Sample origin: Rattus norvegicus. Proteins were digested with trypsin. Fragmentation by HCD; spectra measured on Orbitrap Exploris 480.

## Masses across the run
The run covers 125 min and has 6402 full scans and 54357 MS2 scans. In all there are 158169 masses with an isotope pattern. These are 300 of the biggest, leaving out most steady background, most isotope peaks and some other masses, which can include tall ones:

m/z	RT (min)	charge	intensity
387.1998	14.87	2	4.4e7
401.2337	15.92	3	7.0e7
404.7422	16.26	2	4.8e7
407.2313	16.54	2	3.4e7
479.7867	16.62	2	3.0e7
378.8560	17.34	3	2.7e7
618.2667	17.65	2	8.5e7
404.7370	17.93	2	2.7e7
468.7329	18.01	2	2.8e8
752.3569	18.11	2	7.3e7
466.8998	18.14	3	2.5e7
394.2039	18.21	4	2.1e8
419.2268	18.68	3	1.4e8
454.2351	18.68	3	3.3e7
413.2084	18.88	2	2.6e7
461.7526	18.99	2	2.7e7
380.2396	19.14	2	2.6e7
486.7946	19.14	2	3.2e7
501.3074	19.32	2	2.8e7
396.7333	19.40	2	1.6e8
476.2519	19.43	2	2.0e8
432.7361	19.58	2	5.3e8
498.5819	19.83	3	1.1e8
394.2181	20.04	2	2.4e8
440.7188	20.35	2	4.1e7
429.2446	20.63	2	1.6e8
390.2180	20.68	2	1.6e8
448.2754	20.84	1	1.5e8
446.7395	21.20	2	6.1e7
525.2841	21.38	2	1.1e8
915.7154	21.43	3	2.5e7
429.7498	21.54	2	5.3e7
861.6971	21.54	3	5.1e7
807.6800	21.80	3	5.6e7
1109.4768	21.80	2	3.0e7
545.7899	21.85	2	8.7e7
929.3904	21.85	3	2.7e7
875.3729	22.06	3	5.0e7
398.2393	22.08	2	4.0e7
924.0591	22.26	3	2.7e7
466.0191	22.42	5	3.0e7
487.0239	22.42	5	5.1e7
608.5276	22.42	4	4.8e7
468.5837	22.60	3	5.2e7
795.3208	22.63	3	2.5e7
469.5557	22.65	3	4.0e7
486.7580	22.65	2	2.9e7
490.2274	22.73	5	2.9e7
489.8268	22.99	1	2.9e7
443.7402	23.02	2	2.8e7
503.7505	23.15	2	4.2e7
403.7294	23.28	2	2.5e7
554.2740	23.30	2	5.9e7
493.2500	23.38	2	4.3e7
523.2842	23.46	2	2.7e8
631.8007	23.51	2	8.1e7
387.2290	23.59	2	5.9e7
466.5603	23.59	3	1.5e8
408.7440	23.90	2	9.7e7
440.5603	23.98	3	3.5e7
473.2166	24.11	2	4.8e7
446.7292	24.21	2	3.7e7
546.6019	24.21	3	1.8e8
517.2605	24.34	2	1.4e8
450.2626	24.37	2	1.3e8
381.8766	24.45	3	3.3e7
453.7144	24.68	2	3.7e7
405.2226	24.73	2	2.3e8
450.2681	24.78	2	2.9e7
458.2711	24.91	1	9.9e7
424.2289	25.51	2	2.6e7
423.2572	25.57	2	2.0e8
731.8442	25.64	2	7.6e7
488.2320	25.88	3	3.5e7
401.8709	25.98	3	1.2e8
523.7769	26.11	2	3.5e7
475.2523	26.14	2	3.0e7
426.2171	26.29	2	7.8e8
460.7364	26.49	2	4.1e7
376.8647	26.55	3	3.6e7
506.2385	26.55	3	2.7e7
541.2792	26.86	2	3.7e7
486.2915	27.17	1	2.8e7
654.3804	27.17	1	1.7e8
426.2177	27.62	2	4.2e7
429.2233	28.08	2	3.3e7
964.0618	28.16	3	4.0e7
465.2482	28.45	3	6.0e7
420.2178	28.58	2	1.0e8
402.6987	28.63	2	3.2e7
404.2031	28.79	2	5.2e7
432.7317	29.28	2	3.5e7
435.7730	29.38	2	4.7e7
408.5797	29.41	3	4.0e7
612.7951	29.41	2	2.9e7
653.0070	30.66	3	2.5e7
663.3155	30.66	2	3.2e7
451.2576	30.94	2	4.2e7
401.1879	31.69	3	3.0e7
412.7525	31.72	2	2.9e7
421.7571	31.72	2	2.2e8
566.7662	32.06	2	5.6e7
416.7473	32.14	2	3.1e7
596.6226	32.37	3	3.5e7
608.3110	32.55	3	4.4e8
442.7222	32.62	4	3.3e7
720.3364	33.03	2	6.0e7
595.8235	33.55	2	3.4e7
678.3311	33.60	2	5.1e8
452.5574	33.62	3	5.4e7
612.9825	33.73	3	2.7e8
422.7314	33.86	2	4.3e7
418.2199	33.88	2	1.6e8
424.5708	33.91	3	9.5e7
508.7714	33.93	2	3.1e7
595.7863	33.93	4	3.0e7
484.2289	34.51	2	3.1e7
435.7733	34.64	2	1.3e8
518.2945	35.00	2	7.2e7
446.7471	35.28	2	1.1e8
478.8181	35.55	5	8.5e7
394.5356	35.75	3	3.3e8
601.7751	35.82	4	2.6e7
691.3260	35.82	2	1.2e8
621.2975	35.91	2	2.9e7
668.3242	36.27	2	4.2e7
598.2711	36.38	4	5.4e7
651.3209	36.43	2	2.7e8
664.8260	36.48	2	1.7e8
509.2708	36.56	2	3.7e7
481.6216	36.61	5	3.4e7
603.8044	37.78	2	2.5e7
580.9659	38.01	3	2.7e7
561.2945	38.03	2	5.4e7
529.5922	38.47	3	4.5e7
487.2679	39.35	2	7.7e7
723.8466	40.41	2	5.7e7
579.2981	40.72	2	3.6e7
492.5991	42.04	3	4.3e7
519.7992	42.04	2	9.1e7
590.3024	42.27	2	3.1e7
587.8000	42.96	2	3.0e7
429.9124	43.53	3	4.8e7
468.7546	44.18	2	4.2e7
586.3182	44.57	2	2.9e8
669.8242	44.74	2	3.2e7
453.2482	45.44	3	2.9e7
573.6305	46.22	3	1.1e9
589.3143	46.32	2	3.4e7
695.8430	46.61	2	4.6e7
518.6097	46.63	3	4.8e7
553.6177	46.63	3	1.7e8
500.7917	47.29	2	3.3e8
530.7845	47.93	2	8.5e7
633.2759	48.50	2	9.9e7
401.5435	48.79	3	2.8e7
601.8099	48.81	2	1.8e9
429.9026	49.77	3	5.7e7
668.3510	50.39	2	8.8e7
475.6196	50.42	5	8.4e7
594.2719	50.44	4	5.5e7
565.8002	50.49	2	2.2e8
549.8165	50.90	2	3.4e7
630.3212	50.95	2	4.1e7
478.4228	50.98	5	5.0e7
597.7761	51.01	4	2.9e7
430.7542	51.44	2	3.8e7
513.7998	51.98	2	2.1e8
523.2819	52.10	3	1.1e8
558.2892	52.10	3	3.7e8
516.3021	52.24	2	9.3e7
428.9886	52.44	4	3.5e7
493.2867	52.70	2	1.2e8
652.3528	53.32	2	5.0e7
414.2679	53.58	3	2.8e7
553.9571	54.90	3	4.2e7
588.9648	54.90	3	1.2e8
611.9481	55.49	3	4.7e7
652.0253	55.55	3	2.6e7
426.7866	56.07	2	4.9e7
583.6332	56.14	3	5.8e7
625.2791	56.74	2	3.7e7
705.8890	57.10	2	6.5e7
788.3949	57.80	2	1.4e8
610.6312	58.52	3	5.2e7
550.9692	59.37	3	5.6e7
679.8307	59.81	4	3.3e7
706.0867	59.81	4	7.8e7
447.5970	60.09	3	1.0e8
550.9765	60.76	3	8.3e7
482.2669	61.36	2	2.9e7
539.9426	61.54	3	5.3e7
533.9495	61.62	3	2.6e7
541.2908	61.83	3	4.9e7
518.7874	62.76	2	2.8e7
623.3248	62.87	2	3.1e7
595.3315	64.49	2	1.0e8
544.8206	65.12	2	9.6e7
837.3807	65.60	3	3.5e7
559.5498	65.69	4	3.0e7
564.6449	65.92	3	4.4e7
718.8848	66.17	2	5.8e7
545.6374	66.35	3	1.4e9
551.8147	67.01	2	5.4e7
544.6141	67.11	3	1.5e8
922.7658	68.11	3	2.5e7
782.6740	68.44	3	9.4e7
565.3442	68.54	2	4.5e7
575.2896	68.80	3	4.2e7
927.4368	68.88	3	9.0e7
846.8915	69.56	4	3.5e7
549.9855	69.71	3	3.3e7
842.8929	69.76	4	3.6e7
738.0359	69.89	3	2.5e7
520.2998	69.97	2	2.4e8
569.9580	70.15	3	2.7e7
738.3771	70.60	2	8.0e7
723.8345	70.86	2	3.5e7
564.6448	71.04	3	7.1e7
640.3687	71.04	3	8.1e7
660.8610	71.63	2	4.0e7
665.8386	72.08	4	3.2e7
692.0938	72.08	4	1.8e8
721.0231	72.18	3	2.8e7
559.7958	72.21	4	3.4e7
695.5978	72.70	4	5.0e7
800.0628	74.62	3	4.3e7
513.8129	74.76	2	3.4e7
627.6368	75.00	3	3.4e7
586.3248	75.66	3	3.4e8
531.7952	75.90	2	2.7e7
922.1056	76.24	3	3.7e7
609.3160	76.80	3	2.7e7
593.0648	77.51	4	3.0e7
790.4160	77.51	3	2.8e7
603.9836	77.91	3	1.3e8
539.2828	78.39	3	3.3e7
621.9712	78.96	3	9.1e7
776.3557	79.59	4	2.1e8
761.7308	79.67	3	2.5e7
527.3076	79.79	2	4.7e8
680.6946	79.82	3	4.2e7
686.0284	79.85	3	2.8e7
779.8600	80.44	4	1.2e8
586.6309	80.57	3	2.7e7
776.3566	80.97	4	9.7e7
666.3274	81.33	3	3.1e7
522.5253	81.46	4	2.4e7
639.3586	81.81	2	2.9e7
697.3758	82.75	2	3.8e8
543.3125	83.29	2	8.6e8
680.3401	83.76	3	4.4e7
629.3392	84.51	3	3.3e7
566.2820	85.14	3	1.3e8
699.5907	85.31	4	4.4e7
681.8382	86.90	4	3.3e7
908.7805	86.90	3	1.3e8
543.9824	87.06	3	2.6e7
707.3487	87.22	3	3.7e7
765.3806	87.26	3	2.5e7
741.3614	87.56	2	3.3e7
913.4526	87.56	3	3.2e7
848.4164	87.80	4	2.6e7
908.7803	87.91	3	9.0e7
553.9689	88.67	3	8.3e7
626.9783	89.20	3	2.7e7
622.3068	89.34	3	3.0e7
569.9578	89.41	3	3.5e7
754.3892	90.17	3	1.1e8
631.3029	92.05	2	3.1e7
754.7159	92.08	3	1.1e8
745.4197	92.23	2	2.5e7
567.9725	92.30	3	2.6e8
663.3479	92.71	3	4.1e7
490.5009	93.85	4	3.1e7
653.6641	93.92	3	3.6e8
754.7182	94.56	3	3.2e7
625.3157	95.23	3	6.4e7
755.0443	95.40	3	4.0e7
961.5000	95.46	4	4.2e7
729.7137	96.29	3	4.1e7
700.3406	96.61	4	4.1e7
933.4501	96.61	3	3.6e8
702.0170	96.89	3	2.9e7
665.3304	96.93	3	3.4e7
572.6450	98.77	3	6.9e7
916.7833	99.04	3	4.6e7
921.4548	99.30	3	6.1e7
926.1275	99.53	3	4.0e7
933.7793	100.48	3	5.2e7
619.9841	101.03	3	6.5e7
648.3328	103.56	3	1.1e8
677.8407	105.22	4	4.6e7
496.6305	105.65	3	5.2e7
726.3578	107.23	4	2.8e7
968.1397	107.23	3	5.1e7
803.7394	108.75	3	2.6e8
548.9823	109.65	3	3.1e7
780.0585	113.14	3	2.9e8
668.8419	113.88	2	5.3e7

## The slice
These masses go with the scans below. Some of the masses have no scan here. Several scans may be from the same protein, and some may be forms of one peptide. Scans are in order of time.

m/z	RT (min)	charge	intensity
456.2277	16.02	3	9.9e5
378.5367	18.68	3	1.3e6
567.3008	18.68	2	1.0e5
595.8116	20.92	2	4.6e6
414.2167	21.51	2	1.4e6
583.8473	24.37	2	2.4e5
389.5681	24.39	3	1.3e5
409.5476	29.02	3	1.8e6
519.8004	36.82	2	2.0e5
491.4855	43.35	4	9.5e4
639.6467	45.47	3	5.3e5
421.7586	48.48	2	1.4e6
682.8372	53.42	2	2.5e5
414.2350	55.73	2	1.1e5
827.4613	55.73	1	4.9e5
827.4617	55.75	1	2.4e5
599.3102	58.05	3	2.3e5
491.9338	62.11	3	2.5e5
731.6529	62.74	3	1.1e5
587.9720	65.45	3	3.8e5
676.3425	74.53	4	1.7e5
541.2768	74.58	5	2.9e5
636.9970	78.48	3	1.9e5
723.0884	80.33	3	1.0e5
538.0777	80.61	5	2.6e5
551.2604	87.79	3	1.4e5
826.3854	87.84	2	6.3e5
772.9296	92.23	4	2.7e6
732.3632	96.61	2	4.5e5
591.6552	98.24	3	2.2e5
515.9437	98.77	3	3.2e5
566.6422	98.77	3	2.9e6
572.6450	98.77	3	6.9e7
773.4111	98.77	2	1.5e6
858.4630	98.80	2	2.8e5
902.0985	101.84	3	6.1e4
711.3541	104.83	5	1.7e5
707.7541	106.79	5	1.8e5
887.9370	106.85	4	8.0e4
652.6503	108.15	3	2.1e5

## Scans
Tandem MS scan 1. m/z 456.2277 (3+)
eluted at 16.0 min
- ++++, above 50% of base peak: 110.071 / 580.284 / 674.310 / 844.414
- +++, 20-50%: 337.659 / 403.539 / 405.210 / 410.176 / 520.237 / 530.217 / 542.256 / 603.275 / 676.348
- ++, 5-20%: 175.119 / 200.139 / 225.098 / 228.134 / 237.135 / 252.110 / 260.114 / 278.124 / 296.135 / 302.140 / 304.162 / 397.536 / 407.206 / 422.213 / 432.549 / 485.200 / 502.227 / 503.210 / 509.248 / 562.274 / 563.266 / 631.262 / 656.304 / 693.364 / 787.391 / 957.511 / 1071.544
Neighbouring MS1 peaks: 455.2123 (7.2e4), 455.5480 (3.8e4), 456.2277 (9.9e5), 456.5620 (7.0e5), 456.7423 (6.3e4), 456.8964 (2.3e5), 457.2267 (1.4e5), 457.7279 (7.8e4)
Assignments:
* 175.119 = y1
* 304.162 = y2
* 674.310 = y6
* 337.659 = y6 2+
* 787.391 = y7
* 580.284 = b5
* 693.364 = b6
* 656.304 = y6-H2O
* 562.274 = b5-H2O
* 200.139 = int. IN-CO
* 228.134 = int. IN
* 252.110 = int. NH
* 110.071 = immonium H
Assignment: SINHQIESPGER
Confidence: 0.90
Lower-ranked matches: -
Protein: LIM and calponin homology domains 1 (Limch1, A0A8I5XVC5)

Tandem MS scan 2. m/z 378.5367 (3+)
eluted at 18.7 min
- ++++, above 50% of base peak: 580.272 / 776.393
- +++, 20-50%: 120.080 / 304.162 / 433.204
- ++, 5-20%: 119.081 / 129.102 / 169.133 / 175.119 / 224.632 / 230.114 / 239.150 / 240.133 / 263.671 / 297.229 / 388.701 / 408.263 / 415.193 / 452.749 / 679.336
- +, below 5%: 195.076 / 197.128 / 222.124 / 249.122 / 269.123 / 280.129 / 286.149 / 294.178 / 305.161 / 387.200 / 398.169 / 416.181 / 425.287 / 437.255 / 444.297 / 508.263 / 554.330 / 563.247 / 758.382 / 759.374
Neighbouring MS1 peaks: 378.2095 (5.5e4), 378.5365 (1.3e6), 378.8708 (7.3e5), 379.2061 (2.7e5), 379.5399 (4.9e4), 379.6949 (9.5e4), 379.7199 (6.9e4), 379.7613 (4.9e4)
Assignments:
* 175.119 = y1
* 304.162 = y2
* 433.204 = y3
* 580.272 = y4
* 679.336 = y5
* 776.393 = y6
* 388.701 = y6 2+
* 452.749 = y7 2+
* 230.114 = b2
* 554.330 = b5
* 286.149 = y2-H2O
* 415.193 = y3-H2O
* 416.181 = y3-NH3
* 563.247 = y4-NH3
* 758.382 = y6-H2O
* 759.374 = y6-NH3
* 508.263 = y8-NH3 2+
* 437.255 = b4-H2O
* 169.133 = int. PV-CO
* 197.128 = int. PV
* 120.080 = immonium F
Assignment: TQKPVFEER
Confidence: 0.99
Lower-ranked matches: -
Protein: Synaptotagmin-17 (Syt17, Q62807)

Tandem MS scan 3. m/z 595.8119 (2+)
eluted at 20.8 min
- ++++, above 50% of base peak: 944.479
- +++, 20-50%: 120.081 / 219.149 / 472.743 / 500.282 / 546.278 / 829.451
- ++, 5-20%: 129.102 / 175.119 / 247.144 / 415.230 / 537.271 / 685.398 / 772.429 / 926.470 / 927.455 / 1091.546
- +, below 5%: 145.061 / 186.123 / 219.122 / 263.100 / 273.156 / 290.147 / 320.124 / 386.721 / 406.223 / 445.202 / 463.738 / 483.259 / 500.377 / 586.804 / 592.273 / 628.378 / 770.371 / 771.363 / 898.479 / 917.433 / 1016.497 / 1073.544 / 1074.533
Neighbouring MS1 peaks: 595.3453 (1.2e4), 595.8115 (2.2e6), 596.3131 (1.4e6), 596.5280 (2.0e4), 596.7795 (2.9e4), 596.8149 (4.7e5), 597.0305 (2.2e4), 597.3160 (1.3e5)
Assignments:
* 175.119 = y1
* 290.147 = y2
* 500.282 = y4
* 1091.546 = y9
* 546.278 = y9 2+
* 1016.497 = b9
* 483.259 = y4-NH3
* 1073.544 = y9-H2O
* 537.271 = y9-H2O 2+
* 586.804 = p-H2O 2+
Assignment: VEEVPHPLDR
Confidence: 0.80
Lower-ranked matches: something unlisted, 0.20
Protein: Poly [ADP-ribose] polymerase (Parp3, A0A8I5ZLL0), if the peptide is right

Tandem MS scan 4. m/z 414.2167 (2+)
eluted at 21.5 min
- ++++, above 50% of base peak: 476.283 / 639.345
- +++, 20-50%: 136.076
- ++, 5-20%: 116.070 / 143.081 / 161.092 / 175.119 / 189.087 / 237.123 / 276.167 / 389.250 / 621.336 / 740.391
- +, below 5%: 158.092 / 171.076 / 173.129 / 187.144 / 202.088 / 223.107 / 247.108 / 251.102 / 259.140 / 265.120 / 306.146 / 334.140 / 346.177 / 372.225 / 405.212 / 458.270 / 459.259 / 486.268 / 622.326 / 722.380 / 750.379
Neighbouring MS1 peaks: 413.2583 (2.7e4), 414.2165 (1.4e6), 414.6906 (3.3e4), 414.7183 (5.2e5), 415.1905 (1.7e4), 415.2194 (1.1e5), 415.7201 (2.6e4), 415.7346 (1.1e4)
Assignments:
* 175.119 = y1
* 276.167 = y2
* 389.250 = y3
* 476.283 = y4
* 639.345 = y5
* 740.391 = y6
* 189.087 = b2
* 158.092 = y1-NH3
* 259.140 = y2-NH3
* 372.225 = y3-NH3
* 458.270 = y4-H2O
* 459.259 = y4-NH3
* 621.336 = y5-H2O
* 722.380 = y6-H2O
* 171.076 = b2-H2O
* 334.140 = b3-H2O
* 161.092 = a2
* 405.212 = p-H2O 2+
* 223.107 = int. YS-CO
* 237.123 = int. TY-CO
* 247.108 = int. TY-H2O
* 251.102 = int. YS
* 265.120 = int. TY
* 136.076 = immonium Y
Assignment: STYSLTR
Confidence: 0.99
Lower-ranked matches: -
Protein: Synaptotagmin-17 (Syt17, Q62807)

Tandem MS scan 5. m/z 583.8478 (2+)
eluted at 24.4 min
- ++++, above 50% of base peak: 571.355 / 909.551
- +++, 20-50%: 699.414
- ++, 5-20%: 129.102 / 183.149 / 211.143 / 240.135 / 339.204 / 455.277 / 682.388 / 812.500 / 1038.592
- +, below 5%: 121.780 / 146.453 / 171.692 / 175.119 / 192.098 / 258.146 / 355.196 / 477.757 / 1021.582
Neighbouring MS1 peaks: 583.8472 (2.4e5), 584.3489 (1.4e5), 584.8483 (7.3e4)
Assignments:
* 175.119 = y1
* 571.355 = y5
* 699.414 = y6
* 812.500 = y7
* 909.551 = y8
* 455.277 = y8 2+
* 1038.592 = y9
* 258.146 = b2
* 355.196 = b3
* 682.388 = y6-NH3
* 240.135 = b2-H2O
* 183.149 = int. PI-CO
* 211.143 = int. PI
* 339.204 = int. PIQ
Assignment: KEPIQPSVLR
Confidence: 0.99
Lower-ranked matches: -
Protein: Synaptotagmin-17 (Syt17, Q62807)

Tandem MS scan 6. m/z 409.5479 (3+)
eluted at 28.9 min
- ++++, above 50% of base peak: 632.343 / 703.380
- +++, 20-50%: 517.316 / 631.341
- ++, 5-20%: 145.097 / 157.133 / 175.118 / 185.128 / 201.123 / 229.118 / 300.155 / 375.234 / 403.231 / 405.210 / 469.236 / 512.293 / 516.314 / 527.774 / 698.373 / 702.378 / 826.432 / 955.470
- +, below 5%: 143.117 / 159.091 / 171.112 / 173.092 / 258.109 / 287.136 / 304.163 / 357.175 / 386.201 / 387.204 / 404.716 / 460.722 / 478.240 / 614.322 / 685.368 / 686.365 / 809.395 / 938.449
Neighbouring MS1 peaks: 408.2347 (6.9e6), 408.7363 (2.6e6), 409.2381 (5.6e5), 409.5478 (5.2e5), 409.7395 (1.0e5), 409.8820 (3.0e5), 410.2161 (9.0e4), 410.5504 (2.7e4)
Assignments:
* 175.118 = y1
* 375.234 = y3
* 512.293 = y4
* 698.373 = y5
* 826.432 = y6
* 955.470 = y7
* 478.240 = y7 2+
* 527.774 = y8 2+
* 173.092 = b2
* 404.716 = y6-H2O 2+
* 405.210 = y6-NH3 2+
* 938.449 = y7-NH3
* 469.236 = y7-H2O 2+
* 145.097 = a2
* 300.155 = int. AVE
* 357.175 = int. VEQ
* 159.091 = immonium W
Assignment: TAVEQWHSLR
Confidence: 0.99
Lower-ranked matches: -
Protein: Synaptotagmin-17 (Syt17, Q62807)

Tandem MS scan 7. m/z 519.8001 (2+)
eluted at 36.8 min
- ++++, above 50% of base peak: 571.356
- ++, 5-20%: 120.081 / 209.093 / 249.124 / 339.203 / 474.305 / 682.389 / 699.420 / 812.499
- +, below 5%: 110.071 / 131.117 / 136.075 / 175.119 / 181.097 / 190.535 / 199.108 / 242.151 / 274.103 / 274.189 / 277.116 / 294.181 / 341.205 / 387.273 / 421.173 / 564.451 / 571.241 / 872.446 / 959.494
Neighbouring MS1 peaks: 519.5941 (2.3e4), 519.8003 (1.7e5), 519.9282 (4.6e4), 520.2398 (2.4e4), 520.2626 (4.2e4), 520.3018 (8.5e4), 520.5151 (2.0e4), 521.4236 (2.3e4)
Against scan 5, the neutral mass is about 128.10 Da lighter. Recurring here: that scan's y1, y5, y6 and y7.
Assignments:
* 175.119 = y1
* 387.273 = y3
* 474.305 = y4
* 571.356 = y5
* 699.420 = y6
* 812.499 = y7
* 682.389 = y6-NH3
* 341.205 = y6-H2O 2+
* 209.093 = b2-H2O
* 199.108 = a2
* 242.151 = int. IQ
* 339.203 = int. PIQ
Assignment: EPIQPSVLR
Confidence: 0.99
Lower-ranked matches: -
Protein: Synaptotagmin-17 (Syt17, Q62807)

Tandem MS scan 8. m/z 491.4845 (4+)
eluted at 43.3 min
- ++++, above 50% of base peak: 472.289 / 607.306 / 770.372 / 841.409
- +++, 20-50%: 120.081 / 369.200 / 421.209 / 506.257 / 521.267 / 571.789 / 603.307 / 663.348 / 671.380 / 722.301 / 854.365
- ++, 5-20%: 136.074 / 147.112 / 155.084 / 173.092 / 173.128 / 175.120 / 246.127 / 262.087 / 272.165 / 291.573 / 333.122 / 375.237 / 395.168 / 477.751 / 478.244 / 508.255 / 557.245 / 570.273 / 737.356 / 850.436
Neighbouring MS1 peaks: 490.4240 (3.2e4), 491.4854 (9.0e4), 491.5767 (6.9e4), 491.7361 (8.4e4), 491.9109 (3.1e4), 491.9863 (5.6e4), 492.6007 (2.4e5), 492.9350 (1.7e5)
Assignments:
* 175.120 = y1
* 369.200 = y3
* 506.257 = y4
* 607.306 = y5
* 770.372 = y6
* 841.409 = y7
* 421.209 = y7 2+
* 477.751 = y8 2+
* 521.267 = y9 2+
* 571.789 = y10 2+
* 173.092 = b2
* 333.122 = b3
* 155.084 = b2-H2O
* 557.245 = b5-H2O
* 262.087 = int. TC[+57.0215]
* 136.074 = immonium Y
Assignment: ATC[+57.0215]IEM[+15.9949]VTSLAYTHHGR
Confidence: 0.99
Lower-ranked matches: -
Protein: 26S proteasome non-ATPase regulatory subunit 5 (Psmd5, G3V8G2)

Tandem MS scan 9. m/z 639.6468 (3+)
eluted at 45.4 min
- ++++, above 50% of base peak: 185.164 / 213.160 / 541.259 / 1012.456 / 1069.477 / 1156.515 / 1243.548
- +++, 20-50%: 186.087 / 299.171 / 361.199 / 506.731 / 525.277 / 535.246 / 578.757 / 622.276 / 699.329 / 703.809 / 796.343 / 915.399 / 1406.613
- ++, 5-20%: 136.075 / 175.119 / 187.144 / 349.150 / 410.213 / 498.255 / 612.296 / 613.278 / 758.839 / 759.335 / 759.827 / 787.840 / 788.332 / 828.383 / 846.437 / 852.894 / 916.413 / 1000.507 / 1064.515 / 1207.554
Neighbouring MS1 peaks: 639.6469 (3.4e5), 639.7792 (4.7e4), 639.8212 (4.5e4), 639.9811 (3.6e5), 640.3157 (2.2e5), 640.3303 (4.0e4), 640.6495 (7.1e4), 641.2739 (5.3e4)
Assignments:
* 175.119 = y1
* 361.199 = y2
* 498.255 = y3
* 612.296 = y4
* 699.329 = y5
* 828.383 = y6
* 915.399 = y7
* 1012.456 = y8
* 506.731 = y8 2+
* 1069.477 = y9
* 535.246 = y9 2+
* 1156.515 = y10
* 578.757 = y10 2+
* 1243.548 = y11
* 622.276 = y11 2+
* 1406.613 = y12
* 703.809 = y12 2+
* 796.343 = y14 2+
* 852.894 = y15 2+
* 213.160 = b2
* 613.278 = y11-H2O 2+
* 758.839 = y13-H2O 2+
* 759.335 = y13-NH3 2+
* 787.840 = y14-NH3 2+
* 185.164 = a2
* 186.087 = int. GQ
* 299.171 = int. IGQ
* 349.150 = int. GQY
* 136.075 = immonium Y
Assignment: IVIGQYSSGPSESNHWR
Confidence: 0.99
Lower-ranked matches: -
Protein: Synaptotagmin-17 (Syt17, Q62807)

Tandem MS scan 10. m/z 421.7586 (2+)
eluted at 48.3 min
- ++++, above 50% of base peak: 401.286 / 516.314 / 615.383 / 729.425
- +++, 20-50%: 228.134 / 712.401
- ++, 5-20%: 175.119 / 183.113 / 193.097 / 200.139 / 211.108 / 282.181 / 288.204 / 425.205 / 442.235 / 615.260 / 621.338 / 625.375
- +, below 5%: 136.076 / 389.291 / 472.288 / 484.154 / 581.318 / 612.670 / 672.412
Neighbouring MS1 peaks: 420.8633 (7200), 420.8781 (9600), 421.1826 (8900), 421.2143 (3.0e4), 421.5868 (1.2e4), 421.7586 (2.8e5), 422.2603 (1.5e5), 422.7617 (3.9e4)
Assignments:
* 175.119 = y1
* 288.204 = y2
* 401.286 = y3
* 516.314 = y4
* 615.383 = y5
* 729.425 = y6
* 228.134 = b2
* 442.235 = b4
* 712.401 = y6-NH3
* 211.108 = b2-NH3
* 425.205 = b4-NH3
* 200.139 = a2
Assignment: LNVDIIR
Confidence: 0.99
Lower-ranked matches: -
Protein: Synaptotagmin-17 (Syt17, Q62807)

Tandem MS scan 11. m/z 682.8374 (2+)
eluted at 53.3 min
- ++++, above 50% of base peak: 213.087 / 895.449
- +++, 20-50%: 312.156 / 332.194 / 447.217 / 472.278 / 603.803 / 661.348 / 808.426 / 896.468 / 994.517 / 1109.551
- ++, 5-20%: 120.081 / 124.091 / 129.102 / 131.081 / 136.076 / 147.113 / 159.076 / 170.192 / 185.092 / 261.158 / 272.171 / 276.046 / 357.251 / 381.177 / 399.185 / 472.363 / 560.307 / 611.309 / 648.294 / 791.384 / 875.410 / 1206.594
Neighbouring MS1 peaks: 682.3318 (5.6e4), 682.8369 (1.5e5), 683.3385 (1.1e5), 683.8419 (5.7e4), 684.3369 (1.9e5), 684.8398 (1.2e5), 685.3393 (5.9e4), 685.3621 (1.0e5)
Assignments:
* 147.113 = y1
* 261.158 = y2
* 332.194 = y3
* 447.217 = y4
* 560.307 = y5
* 661.348 = y6
* 808.426 = y7
* 895.449 = y8
* 994.517 = y9
* 1109.551 = y10
* 1206.594 = y11
* 603.803 = y11 2+
* 159.076 = b2
* 129.102 = y1-H2O
* 791.384 = y7-NH3
* 131.081 = a2
* 185.092 = int. PD-CO
* 213.087 = int. PD
* 312.156 = int. PDV
* 399.185 = int. PDVS
* 120.081 = immonium F
Assignment: SAPDVSFTIDANK
Confidence: 0.99
Lower-ranked matches: -
Protein: Dystrobrevin, alpha (Dtna, A0A8I6AQU5)

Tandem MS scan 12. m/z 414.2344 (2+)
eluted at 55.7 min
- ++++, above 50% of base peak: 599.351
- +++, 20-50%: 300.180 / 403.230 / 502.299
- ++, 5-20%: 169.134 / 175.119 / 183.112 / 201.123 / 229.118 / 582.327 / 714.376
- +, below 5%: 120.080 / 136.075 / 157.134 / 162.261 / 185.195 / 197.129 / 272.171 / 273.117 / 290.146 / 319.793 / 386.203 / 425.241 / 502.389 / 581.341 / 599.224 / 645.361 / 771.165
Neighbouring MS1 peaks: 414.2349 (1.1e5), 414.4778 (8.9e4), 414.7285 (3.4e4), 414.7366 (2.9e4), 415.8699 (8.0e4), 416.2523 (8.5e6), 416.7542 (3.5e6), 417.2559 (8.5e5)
Assignments:
* 175.119 = y1
* 290.146 = y2
* 403.230 = y3
* 502.299 = y4
* 599.351 = y5
* 300.180 = y5 2+
* 714.376 = y6
* 229.118 = b2
* 425.241 = b4
* 273.117 = y2-NH3
* 386.203 = y3-NH3
* 581.341 = y5-H2O
* 582.327 = y5-NH3
* 201.123 = a2
* 169.134 = int. PV-CO
* 197.129 = int. PV
Assignment: IDPVLDR
Confidence: 0.99
Lower-ranked matches: -
Protein: Tubulin alpha-4A chain (Tuba4a, Q5XIF6)

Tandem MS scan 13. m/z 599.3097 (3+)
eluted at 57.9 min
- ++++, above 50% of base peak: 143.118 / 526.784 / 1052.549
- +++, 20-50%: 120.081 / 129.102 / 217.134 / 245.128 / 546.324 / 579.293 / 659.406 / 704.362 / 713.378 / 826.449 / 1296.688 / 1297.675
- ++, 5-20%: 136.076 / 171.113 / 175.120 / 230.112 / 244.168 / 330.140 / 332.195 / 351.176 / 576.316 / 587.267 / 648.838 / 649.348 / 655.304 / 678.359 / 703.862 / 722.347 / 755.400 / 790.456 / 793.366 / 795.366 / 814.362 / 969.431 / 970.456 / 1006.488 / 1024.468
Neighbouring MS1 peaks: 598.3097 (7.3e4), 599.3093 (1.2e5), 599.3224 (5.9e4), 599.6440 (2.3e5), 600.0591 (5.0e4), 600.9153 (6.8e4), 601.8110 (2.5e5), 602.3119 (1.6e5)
Assignments:
* 576.316 = y5
* 713.378 = y6
* 826.449 = y7
* 1052.549 = y9
* 526.784 = y9 2+
* 1296.688 = y11
* 648.838 = y11 2+
* 171.113 = b2
* 970.456 = b9
* 129.102 = y1-H2O
* 703.862 = y12-H2O 2+
* 704.362 = y12-NH3 2+
* 579.293 = b6-H2O
* 143.118 = a2
* 217.134 = int. PF-CO
* 245.128 = int. PF
* 330.140 = int. SNQ
* 120.081 = immonium F
Assignment: GISNQPFPELHC[+71.0371]AALK
Confidence: 0.35
Lower-ranked matches: something unlisted, 0.65
Protein: 26S proteasome non-ATPase regulatory subunit 5 (Psmd5, G3V8G2), if the peptide is right

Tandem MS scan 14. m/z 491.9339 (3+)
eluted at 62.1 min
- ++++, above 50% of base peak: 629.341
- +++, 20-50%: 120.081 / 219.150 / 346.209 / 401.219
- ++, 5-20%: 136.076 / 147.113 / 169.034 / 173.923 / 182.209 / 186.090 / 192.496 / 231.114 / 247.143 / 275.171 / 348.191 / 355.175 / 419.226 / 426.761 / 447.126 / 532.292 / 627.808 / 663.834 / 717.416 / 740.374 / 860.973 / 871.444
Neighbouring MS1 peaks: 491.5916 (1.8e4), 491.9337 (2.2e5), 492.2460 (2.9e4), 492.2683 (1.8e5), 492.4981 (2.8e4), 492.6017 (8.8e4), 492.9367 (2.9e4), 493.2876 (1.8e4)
Assignments:
* 147.113 = y1
* 275.171 = y2
* 346.209 = y3
* 532.292 = y4
* 629.341 = y5
* 871.444 = y7
* 247.143 = b2
* 348.191 = b3
* 419.226 = b4
* 740.374 = y6-NH3
* 401.219 = b4-H2O
* 219.150 = a2
* 355.175 = int. PWA
* 120.081 = immonium F
Assignment: VFTAIANQPWAQK
Confidence: 0.99
Lower-ranked matches: -
Protein: 26S proteasome non-ATPase regulatory subunit 5 (Psmd5, G3V8G2)

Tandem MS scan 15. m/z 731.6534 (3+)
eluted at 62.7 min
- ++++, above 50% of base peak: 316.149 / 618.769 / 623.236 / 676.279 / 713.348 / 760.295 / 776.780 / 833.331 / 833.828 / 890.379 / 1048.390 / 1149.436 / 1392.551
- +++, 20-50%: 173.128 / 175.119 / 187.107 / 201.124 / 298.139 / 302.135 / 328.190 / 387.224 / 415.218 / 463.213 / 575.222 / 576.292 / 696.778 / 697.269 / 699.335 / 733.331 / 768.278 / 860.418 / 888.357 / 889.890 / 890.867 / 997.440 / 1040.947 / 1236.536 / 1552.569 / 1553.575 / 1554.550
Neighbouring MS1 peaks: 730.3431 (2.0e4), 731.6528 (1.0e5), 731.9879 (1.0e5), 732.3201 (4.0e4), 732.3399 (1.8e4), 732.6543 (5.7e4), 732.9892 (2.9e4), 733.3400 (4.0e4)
Assignments:
* 175.119 = y1
* 463.213 = y3
* 623.236 = y4
* 760.295 = y5
* 888.357 = y6
* 1048.390 = y7
* 1149.436 = y8
* 575.222 = y8 2+
* 1392.551 = y10
* 696.778 = y10 2+
* 1552.569 = y11
* 776.780 = y11 2+
* 833.331 = y12 2+
* 201.124 = b2
* 316.149 = b3
* 415.218 = b4
* 768.278 = y11-NH3 2+
* 298.139 = b3-H2O
* 173.128 = a2
* 387.224 = a4
* 302.135 = int. SDV
* 328.190 = int. DVL
* 833.828 = y12 2+ 13C
* 1553.575 = y11 13C
Assignment: ISDVLLC[+57.0215]GWTC[+57.0215]QHC[+57.0215]C[+57.0215]QR
Confidence: 0.99
Lower-ranked matches: -
Protein: Synaptotagmin-17 (Syt17, Q62807)

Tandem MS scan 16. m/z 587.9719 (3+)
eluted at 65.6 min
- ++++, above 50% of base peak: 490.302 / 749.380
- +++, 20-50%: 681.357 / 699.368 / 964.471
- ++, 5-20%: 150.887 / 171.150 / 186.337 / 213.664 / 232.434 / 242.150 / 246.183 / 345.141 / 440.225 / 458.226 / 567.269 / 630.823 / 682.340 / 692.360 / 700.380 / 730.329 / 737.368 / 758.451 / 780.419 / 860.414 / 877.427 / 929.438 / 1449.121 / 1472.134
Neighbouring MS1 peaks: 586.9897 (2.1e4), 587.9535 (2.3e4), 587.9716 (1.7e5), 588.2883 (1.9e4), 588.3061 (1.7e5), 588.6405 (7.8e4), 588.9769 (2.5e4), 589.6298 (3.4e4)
Assignments:
* 246.183 = y2
* 490.302 = y4
* 692.360 = y6
* 749.380 = y7
* 964.471 = y9
* 242.150 = b2
* 699.368 = b6
* 860.414 = y8-NH3
* 681.357 = b6-H2O
* 682.340 = b6-NH3
* 780.419 = b7-H2O
* 345.141 = int. QTD
* 458.226 = int. LQTD
Assignment: QLLQTDVSQGSDPFVK
Confidence: 0.99
Lower-ranked matches: -
Protein: Synaptotagmin-17 (Syt17, Q62807)

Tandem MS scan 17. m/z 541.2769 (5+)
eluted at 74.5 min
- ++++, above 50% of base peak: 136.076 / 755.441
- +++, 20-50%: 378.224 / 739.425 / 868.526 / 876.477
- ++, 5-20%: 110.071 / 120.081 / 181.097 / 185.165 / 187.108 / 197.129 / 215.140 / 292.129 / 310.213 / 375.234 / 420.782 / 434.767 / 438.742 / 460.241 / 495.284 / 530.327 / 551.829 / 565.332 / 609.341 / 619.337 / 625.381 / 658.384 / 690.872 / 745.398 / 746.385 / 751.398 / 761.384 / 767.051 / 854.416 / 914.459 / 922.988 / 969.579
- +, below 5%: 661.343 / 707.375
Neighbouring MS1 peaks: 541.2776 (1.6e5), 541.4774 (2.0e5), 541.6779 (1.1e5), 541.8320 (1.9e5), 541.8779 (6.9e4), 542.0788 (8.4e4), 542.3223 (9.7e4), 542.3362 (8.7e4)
Assignments:
* 375.234 = y3
* 625.381 = y5
* 739.425 = y6
* 876.477 = y7
* 438.742 = y7 2+
* 495.284 = y8 2+
* 551.829 = y9 2+
* 609.341 = y10 2+
* 690.872 = y11 2+
* 292.129 = b2
* 746.385 = y12-NH3 2+
* 110.071 = immonium H
* 120.081 = immonium F
* 136.076 = immonium Y
Assignment: YQLGM[+15.9949]LHFSTQYDLLHNHLTVR
Confidence: 0.90
Lower-ranked matches: -
Protein: Synaptotagmin-17 (Syt17, Q62807)
Further peaks fit a co-eluting peptide: LTLPQLEIR/2 at m/z 541.83, with b2 215.140, y4 530.327, y5 658.384, y6 755.441, y7 868.526

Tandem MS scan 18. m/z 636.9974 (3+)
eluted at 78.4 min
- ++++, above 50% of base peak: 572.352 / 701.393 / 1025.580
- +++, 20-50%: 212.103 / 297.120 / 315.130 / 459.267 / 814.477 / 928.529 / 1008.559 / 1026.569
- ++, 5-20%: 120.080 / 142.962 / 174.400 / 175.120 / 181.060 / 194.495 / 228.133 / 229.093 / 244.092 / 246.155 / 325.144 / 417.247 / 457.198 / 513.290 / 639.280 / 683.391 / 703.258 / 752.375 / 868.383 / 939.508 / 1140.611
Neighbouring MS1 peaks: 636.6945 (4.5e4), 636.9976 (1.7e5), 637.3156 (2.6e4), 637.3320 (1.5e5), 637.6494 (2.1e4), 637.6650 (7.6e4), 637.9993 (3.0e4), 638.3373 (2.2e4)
Assignments:
* 175.120 = y1
* 246.155 = y2
* 459.267 = y4
* 572.352 = y5
* 701.393 = y6
* 814.477 = y7
* 928.529 = y8
* 1025.580 = y9
* 513.290 = y9 2+
* 1140.611 = y10
* 244.092 = b2
* 315.130 = b3
* 683.391 = y6-H2O
* 1008.559 = y9-NH3
* 297.120 = b3-H2O
* 639.280 = b6-NH3
* 212.103 = int. PN
* 228.133 = int. LN
* 229.093 = int. NN
Assignment: ENALNNLDPNIELNVAR
Confidence: 0.99
Lower-ranked matches: -
Protein: Dystrobrevin, alpha (Dtna, A0A8I6AQU5)

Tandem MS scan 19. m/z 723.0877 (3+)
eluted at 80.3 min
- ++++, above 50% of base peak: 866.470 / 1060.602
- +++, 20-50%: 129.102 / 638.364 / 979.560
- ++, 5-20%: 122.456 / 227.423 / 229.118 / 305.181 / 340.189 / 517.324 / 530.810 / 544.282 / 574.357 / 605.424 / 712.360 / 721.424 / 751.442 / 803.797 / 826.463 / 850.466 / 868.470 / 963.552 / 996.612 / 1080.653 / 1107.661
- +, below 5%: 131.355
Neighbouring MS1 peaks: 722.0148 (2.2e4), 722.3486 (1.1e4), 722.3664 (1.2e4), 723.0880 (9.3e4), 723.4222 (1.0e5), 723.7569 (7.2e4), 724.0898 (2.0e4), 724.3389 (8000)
Assignments:
* 305.181 = y3
* 574.357 = y6
* 721.424 = y7
* 850.466 = y8
* 963.552 = y9
* 1060.602 = y10
* 530.810 = y10 2+
* 638.364 = b6
* 751.442 = b7
* 866.470 = b8
* 979.560 = b9
* 1107.661 = b10
* 129.102 = y1-H2O
* 229.118 = int. ID
* 340.189 = int. PIE
Assignment: RPSSPLIDIKPIEFGVLSAK
Confidence: 0.99
Lower-ranked matches: -
Protein: Synaptotagmin-17 (Syt17, Q62807)

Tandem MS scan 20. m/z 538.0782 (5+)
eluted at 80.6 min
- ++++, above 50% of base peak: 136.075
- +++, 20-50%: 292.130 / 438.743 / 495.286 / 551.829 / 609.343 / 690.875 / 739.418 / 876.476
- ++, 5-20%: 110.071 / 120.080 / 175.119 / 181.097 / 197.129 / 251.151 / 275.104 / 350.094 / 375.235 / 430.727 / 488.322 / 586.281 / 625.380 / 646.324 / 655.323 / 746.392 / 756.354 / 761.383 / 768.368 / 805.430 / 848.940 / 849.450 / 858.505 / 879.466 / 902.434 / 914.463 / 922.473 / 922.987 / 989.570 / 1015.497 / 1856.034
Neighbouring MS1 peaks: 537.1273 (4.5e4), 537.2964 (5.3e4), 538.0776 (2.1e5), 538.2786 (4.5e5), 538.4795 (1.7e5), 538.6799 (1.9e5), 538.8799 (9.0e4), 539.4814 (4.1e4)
Compared with scan 17, the neutral mass is about 15.99 Da lighter. The peaks in common include scan 17's y5, y6, y7, y7 2+, y8 2+, y9 2+, y10 2+ and y11 2+.
Assignments:
* 175.119 = y1
* 375.235 = y3
* 488.322 = y4
* 625.380 = y5
* 739.418 = y6
* 876.476 = y7
* 438.743 = y7 2+
* 989.570 = y8
* 495.286 = y8 2+
* 551.829 = y9 2+
* 609.343 = y10 2+
* 690.875 = y11 2+
* 805.430 = y13 2+
* 848.940 = y14 2+
* 922.473 = y15 2+
* 761.383 = y19 3+
* 292.130 = b2
* 746.392 = y12-NH3 2+
* 275.104 = b2-NH3
* 251.151 = int. LH
* 110.071 = immonium H
* 120.080 = immonium F
* 136.075 = immonium Y
Assignment: YQLGMLHFSTQYDLLHNHLTVR
Confidence: 0.99
Lower-ranked matches: -
Protein: Synaptotagmin-17 (Syt17, Q62807)

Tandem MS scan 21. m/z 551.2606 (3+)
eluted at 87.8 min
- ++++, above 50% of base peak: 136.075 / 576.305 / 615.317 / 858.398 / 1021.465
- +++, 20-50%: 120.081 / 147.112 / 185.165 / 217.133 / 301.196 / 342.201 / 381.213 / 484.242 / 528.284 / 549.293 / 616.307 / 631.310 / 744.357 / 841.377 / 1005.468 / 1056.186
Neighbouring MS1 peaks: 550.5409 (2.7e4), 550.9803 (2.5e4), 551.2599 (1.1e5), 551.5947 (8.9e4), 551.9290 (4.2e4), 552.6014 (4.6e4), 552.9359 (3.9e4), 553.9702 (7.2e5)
Assignments:
* 147.112 = y1
* 381.213 = y3
* 528.284 = y4
* 615.317 = y5
* 744.357 = y6
* 858.398 = y7
* 1021.465 = y8
* 484.242 = b5
* 631.310 = b6
* 841.377 = y7-NH3
* 120.081 = immonium F
* 136.075 = immonium Y
Assignment: GTIDPFYNESFSFK
Confidence: 0.99
Lower-ranked matches: -
Protein: Synaptotagmin-17 (Syt17, Q62807)

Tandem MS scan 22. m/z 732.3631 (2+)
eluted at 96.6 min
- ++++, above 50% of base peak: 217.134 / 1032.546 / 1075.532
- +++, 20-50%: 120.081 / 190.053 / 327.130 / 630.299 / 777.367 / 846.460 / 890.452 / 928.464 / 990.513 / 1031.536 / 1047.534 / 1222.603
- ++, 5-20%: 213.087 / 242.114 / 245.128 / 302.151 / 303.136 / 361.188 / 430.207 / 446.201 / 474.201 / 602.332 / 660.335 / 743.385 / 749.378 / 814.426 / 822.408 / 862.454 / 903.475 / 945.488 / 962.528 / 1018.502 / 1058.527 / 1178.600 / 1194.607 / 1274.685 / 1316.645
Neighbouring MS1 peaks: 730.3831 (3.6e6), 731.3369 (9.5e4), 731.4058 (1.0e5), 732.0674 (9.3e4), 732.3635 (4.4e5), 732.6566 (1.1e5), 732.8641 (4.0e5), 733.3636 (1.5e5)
Assignments:
* 822.408 = y7
* 1032.546 = y9
* 1274.685 = y11
* 190.053 = b1
* 303.136 = b2
* 245.128 = y2-NH3
* 120.081 = immonium F
Assignment: [+42.0106]-M[+15.9949]LEPLNEGFLSR
Confidence: 0.90
Lower-ranked matches: -
Protein: a variant or close relative of Synaptotagmin-17 (Syt17, Q62807)

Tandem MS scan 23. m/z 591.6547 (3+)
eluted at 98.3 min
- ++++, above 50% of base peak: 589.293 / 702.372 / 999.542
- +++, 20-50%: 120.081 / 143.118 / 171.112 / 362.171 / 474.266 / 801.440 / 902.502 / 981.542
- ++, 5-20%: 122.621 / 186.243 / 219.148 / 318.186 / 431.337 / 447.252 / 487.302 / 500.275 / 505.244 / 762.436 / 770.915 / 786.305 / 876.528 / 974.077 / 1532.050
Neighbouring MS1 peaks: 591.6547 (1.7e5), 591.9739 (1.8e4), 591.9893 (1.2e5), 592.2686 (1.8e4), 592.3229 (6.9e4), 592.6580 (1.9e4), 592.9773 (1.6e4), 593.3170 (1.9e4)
Assignments:
* 474.266 = y3
* 589.293 = y4
* 702.372 = y5
* 801.440 = y6
* 902.502 = y7
* 999.542 = y8
* 500.275 = y8 2+
* 171.112 = b2
* 318.186 = b3
* 981.542 = y8-H2O
* 143.118 = a2
* 362.171 = int. FVD
* 120.081 = immonium F
Assignment: AVFVDLEPTVIDE[+57.0215]IR
Confidence: 0.70
Lower-ranked matches: something unlisted, 0.30
Protein: Tubulin alpha-4A chain (Tuba4a, Q5XIF6), if the peptide is right

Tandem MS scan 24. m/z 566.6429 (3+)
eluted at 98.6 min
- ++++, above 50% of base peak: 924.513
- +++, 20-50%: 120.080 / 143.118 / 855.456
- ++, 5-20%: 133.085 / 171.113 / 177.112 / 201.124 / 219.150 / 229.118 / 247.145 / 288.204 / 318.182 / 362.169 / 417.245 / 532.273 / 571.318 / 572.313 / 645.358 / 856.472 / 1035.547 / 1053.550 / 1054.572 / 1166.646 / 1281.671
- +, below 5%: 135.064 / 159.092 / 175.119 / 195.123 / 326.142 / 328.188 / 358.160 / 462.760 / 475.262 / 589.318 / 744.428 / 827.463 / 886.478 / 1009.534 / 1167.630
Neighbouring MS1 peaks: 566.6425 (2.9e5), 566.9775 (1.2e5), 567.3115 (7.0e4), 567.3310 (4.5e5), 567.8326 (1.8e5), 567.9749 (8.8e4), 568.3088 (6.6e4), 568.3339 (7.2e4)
Assignments:
* 175.119 = y1
* 288.204 = y2
* 744.428 = y6
* 827.463 = y7
* 924.513 = y8
* 462.760 = y8 2+
* 171.113 = b2
* 318.182 = b3
* 417.245 = b4
* 532.273 = b5
* 645.358 = b6
* 1053.550 = b10
* 1166.646 = b11
* 1281.671 = b12
* 1035.547 = b10-H2O
* 143.118 = a2
* 201.124 = int. DL-CO
* 219.150 = int. VF-CO
* 229.118 = int. DL
* 247.145 = int. VF
* 328.188 = int. VDL
* 358.160 = int. DLE
* 362.169 = int. FVD
* 120.080 = immonium F
Assignment: AVFVDLEPT[-18.0106]VIDEIR
Confidence: 0.90
Lower-ranked matches: -
Protein: Tubulin alpha-4A chain (Tuba4a, Q5XIF6)

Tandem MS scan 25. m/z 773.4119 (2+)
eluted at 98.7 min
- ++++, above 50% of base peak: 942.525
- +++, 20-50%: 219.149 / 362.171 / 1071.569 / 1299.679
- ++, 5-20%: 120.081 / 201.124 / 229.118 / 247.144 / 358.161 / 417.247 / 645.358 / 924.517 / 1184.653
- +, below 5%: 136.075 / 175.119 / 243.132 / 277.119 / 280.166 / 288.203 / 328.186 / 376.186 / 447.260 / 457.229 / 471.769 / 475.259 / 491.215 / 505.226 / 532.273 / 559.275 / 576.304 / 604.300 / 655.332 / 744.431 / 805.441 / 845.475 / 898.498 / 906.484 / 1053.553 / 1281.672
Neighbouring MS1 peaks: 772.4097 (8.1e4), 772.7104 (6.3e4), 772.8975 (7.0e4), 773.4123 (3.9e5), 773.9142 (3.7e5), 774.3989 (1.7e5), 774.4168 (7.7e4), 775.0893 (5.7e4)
Against scan 24, the neutral mass is about 152.10 Da lighter. The two peak together, so the shorter may have broken off the longer in the ion source. The peaks in common include that scan's y1, y2 and y6.
Assignments:
* 175.119 = y1
* 288.203 = y2
* 417.247 = y3
* 532.273 = y4
* 645.358 = y5
* 744.431 = y6
* 845.475 = y7
* 942.525 = y8
* 471.769 = y8 2+
* 1071.569 = y9
* 1184.653 = y10
* 1299.679 = y11
* 247.144 = b2
* 362.171 = b3
* 475.259 = b4
* 604.300 = b5
* 924.517 = y8-H2O
* 1053.553 = y9-H2O
* 1281.672 = y11-H2O
* 219.149 = a2
* 447.260 = a4
* 576.304 = a5
* 201.124 = int. TV
* 229.118 = int. DL
* 243.132 = int. LE
* 328.186 = int. VDL
* 358.161 = int. DLE
* 457.229 = int. VDLE
* 655.332 = int. PTVIDE
* 120.081 = immonium F
Assignment: FVDLEPTVIDEIR
Confidence: 0.99
Lower-ranked matches: -
Protein: Tubulin alpha-4A chain (Tuba4a, Q5XIF6)

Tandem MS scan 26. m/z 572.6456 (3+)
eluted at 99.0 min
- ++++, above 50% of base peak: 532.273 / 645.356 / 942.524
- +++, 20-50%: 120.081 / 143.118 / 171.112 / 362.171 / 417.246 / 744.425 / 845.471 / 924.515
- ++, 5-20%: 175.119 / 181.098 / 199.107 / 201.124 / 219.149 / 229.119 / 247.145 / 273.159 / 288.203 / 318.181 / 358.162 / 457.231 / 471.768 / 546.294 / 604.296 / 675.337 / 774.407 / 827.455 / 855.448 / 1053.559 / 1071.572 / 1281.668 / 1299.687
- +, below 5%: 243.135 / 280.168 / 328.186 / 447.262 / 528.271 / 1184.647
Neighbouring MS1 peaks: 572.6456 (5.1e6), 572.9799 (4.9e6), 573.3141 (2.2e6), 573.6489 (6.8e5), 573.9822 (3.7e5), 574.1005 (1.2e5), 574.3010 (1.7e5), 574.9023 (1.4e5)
Relative to scan 24, the neutral mass is about 18.01 Da heavier. Shared peaks include scan 24's b2, b3, b4, b5, b6, y1, y2 and y6. Shifted by that mass: scan 24's b10 to 1071.572, b11 to 1184.647, b12 to 1299.687, y7 to 845.471, y8 to 942.524.
Assignments:
* 175.119 = y1
* 288.203 = y2
* 744.425 = y6
* 845.471 = y7
* 942.524 = y8
* 471.768 = y8 2+
* 171.112 = b2
* 318.181 = b3
* 417.246 = b4
* 532.273 = b5
* 645.356 = b6
* 774.407 = b7
* 1071.572 = b10
* 1184.647 = b11
* 1299.687 = b12
* 827.455 = y7-H2O
* 924.515 = y8-H2O
* 1053.559 = b10-H2O
* 1281.668 = b12-H2O
* 143.118 = a2
* 181.098 = int. PT-H2O
* 199.107 = int. PT
* 201.124 = int. TV
* 219.149 = int. VF-CO
* 229.119 = int. DL
* 243.135 = int. LE
* 247.145 = int. VF
* 328.186 = int. VDL
* 358.162 = int. DLE
* 362.171 = int. FVD
* 457.231 = int. VDLE
* 120.081 = immonium F
Assignment: AVFVDLEPTVIDEIR
Confidence: 0.99
Lower-ranked matches: -
Protein: Tubulin alpha-4A chain (Tuba4a, Q5XIF6)

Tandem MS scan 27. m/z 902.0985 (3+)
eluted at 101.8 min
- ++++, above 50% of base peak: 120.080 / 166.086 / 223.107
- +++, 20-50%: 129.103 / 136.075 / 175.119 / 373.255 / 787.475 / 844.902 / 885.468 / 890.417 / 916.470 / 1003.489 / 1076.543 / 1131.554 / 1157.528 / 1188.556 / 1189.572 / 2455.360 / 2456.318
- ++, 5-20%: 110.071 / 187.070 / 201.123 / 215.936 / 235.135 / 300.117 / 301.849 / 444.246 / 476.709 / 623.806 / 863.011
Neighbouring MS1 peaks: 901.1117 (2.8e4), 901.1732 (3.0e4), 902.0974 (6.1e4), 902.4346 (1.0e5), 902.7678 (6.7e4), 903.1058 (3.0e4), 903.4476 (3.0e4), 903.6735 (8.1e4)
Assignments:
* 166.086 = y1
* 223.107 = y2
* 444.246 = b4
* 890.417 = b8
* 1003.489 = b9
* 1131.554 = b10
* 1188.556 = b11
* 916.470 = b16 2+
* 1189.572 = b23-NH3 2+
* 201.123 = int. LS
* 110.071 = immonium H
* 120.080 = immonium F
Assignment: KLSDQC[+57.0215]TGLQGFLVFHSFGGGTGSGF
Confidence: 0.90
Lower-ranked matches: -
Protein: Tubulin alpha-4A chain (Tuba4a, Q5XIF6)

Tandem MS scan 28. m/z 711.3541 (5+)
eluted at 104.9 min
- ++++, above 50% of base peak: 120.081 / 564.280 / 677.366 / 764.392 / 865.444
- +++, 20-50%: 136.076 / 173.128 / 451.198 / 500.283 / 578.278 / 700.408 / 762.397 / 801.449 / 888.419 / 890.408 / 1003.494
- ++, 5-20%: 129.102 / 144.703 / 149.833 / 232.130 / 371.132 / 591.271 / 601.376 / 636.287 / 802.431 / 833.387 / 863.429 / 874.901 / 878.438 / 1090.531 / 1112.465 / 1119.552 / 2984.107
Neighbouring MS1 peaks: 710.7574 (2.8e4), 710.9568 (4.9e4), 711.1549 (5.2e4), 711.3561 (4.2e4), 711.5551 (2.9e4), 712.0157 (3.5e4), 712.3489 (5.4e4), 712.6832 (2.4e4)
Assignments:
* 451.198 = y3
* 564.280 = y4
* 677.366 = y5
* 764.392 = y6
* 865.444 = y7
* 833.387 = b7
* 890.408 = b8
* 1003.494 = b9
* 1090.531 = b20 2+
* 500.283 = y4-CH4SO
* 801.449 = y7-CH4SO
* 120.081 = immonium F
Assignment: KLSDQC[+57.0215]TGLQGFLVFHSFGGGTGSGFTSLLM[+15.9949]ER with an M+2 precursor
Confidence: 0.90
Lower-ranked matches: -
Protein: Tubulin alpha-4A chain (Tuba4a, Q5XIF6)

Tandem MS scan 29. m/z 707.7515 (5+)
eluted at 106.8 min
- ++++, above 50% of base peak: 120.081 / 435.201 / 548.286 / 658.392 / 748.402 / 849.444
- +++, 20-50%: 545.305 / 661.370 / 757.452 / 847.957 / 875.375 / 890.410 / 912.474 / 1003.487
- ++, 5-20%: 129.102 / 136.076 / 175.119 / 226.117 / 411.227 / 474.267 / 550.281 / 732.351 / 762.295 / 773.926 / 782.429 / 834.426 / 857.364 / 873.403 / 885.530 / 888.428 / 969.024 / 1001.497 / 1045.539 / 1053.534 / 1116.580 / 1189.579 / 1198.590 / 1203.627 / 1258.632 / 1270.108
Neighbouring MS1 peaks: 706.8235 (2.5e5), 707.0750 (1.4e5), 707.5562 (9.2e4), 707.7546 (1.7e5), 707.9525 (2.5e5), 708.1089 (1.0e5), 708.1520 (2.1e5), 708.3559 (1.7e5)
Compared with scan 27, the neutral mass is about 830.45 Da heavier. Shared peaks include that scan's b8 and b9. Moved by the same mass: that scan's y2 to 1053.534 (y9 here).
Assignments:
* 175.119 = y1
* 435.201 = y3
* 548.286 = y4
* 661.370 = y5
* 748.402 = y6
* 849.444 = y7
* 1053.534 = y9
* 890.410 = b8
* 1003.487 = b9
* 1270.108 = b25 2+
* 120.081 = immonium F
Assignment: KLSDQC[+57.0215]TGLQGFLVFHSFGGGTGSGFTSLLMER
Confidence: 0.90
Lower-ranked matches: -
Protein: Tubulin alpha-4A chain (Tuba4a, Q5XIF6)

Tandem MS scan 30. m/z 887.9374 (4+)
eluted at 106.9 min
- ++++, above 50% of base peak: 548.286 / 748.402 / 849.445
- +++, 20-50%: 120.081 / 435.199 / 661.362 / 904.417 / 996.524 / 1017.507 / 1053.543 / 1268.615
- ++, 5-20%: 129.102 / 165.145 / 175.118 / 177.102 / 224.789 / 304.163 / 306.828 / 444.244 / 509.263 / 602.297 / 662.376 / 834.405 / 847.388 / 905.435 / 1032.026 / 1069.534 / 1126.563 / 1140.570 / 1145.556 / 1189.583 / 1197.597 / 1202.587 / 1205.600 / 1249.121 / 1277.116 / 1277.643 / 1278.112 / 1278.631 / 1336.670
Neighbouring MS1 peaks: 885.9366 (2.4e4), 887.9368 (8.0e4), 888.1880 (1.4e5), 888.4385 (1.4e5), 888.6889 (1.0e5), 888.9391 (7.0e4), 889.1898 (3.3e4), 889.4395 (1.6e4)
Relative to scan 29, the neutral mass is about 14.00 Da heavier. Shared peaks include scan 29's y1, y3, y4, y5, y6, y7 and y9. Shifted by that mass, divided by the ion's charge: that scan's b8 to 904.417, b9 to 1017.507, b25 2+ to 1277.116.
Assignments:
* 175.118 = y1
* 304.163 = y2
* 435.199 = y3
* 548.286 = y4
* 661.362 = y5
* 748.402 = y6
* 849.445 = y7
* 996.524 = y8
* 1053.543 = y9
* 1140.570 = y10
* 1197.597 = y11
* 444.244 = b4
* 847.388 = b7
* 904.417 = b8
* 1017.507 = b9
* 509.263 = b9 2+
* 1145.556 = b10
* 1202.587 = b11
* 1277.116 = b25 2+
* 1032.026 = b18-NH3 2+
* 1268.615 = b25-NH3 2+
* 120.081 = immonium F
Assignment: KLSDQC[+71.0371]TGLQGFLVFHSFGGGTGSGFTSLLMER
Confidence: 0.70
Lower-ranked matches: something unlisted, 0.30
Protein: Tubulin alpha-4A chain (Tuba4a, Q5XIF6), if the peptide is right

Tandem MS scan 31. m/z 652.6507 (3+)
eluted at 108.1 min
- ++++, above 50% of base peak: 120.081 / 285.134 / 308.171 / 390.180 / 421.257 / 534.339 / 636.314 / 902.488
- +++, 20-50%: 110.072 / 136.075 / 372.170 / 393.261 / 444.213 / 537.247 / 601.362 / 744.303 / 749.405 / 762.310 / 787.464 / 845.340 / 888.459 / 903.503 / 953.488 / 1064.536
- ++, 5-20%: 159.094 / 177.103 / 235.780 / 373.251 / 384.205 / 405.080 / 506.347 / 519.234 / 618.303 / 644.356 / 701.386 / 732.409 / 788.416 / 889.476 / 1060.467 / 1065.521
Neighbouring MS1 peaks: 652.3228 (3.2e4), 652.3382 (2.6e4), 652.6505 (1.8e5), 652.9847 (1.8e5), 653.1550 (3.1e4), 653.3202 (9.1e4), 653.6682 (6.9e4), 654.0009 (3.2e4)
Assignments:
* 390.180 = y3
* 537.247 = y4
* 636.314 = y5
* 749.405 = y6
* 953.488 = y8
* 444.213 = b4
* 762.310 = b7
* 1060.467 = b10
* 372.170 = y3-H2O
* 519.234 = y4-H2O
* 618.303 = y5-H2O
* 1064.536 = y9-NH3
* 744.303 = b7-H2O
* 285.134 = int. FH
* 384.205 = int. VFH
* 110.072 = immonium H
* 120.081 = immonium F
Assignment: LSDQC[+57.0215]TGLQGFLVFHSF
Confidence: 0.99
Lower-ranked matches: -
Protein: Tubulin alpha-4A chain (Tuba4a, Q5XIF6)

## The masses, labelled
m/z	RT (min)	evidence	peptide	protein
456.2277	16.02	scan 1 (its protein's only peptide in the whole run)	SINHQIESPGER	Limch1 (rests on one peptide)
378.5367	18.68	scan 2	TQKPVFEER	Syt17
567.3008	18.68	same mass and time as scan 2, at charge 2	TQKPVFEER	Syt17
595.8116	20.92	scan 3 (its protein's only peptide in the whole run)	VEEVPHPLDR (uncertain)	Parp3, if the peptide is right (rests on one peptide)
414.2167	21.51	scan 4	STYSLTR	Syt17
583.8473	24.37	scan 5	KEPIQPSVLR	Syt17
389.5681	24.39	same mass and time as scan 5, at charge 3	KEPIQPSVLR	Syt17
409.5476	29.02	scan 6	TAVEQWHSLR	Syt17
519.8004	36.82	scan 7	EPIQPSVLR	Syt17
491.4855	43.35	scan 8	ATC[+57.0215]IEM[+15.9949]VTSLAYTHHGR	Psmd5
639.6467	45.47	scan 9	IVIGQYSSGPSESNHWR	Syt17
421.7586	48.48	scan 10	LNVDIIR	Syt17
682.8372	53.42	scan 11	SAPDVSFTIDANK	Dtna
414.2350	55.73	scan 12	IDPVLDR	Tuba4a
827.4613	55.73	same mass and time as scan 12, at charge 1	IDPVLDR	Tuba4a
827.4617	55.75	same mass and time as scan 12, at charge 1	IDPVLDR	Tuba4a
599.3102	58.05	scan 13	GISNQPFPELHC[+71.0371]AALK (only a guess)	Psmd5, if the peptide is right
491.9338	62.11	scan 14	VFTAIANQPWAQK	Psmd5
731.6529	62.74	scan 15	ISDVLLC[+57.0215]GWTC[+57.0215]QHC[+57.0215]C[+57.0215]QR	Syt17
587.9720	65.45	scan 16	QLLQTDVSQGSDPFVK	Syt17
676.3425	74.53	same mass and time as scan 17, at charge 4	YQLGM[+15.9949]LHFSTQYDLLHNHLTVR	Syt17
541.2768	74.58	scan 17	YQLGM[+15.9949]LHFSTQYDLLHNHLTVR	Syt17
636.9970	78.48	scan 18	ENALNNLDPNIELNVAR	Dtna
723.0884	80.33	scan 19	RPSSPLIDIKPIEFGVLSAK	Syt17
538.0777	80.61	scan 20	YQLGMLHFSTQYDLLHNHLTVR	Syt17
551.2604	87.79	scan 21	GTIDPFYNESFSFK	Syt17
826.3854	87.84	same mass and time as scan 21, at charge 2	GTIDPFYNESFSFK	Syt17
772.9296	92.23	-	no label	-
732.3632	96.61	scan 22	[+42.0106]-M[+15.9949]LEPLNEGFLSR	a variant or close relative of Syt17
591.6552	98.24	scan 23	AVFVDLEPTVIDE[+57.0215]IR (uncertain)	Tuba4a, if the peptide is right
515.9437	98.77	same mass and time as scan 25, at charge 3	FVDLEPTVIDEIR	Tuba4a
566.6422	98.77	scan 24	AVFVDLEPT[-18.0106]VIDEIR	Tuba4a
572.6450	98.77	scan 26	AVFVDLEPTVIDEIR	Tuba4a
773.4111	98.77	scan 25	FVDLEPTVIDEIR	Tuba4a
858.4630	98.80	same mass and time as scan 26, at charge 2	AVFVDLEPTVIDEIR	Tuba4a
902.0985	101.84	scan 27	KLSDQC[+57.0215]TGLQGFLVFHSFGGGTGSGF	Tuba4a
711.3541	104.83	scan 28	KLSDQC[+57.0215]TGLQGFLVFHSFGGGTGSGFTSLLM[+15.9949]ER with an M+2 precursor	Tuba4a
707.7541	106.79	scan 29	KLSDQC[+57.0215]TGLQGFLVFHSFGGGTGSGFTSLLMER	Tuba4a
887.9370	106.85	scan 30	KLSDQC[+71.0371]TGLQGFLVFHSFGGGTGSGFTSLLMER (uncertain)	Tuba4a, if the peptide is right
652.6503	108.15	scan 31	LSDQC[+57.0215]TGLQGFLVFHSF	Tuba4a

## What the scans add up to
- Scans 2, 4, 5, 6, 7, 9, 10, 15, 16, 17, 19, 20, 21 and 22: 13 peptides of Synaptotagmin-17 (Syt17, Q62807) or of its close relatives.
- Scans 8 and 14: 2 peptides of 26S proteasome non-ATPase regulatory subunit 5 (Psmd5, G3V8G2). These scans cover residues 225-241 and 417-429 of its 504 residues. Scan 13 may belong here too.
- Scans 11 and 18: 2 peptides of Dystrobrevin, alpha (Dtna, A0A8I6AQU5). These scans cover residues 64-80 and 455-467 of its 780 residues.
- Scans 12, 24, 25, 26, 27, 28, 29 and 31: 6 peptides of Tubulin alpha-4A chain (Tuba4a, Q5XIF6). These scans cover residues 65-79, 115-121 and 124-156 of its 448 residues. Scans 23 and 30 may belong here too.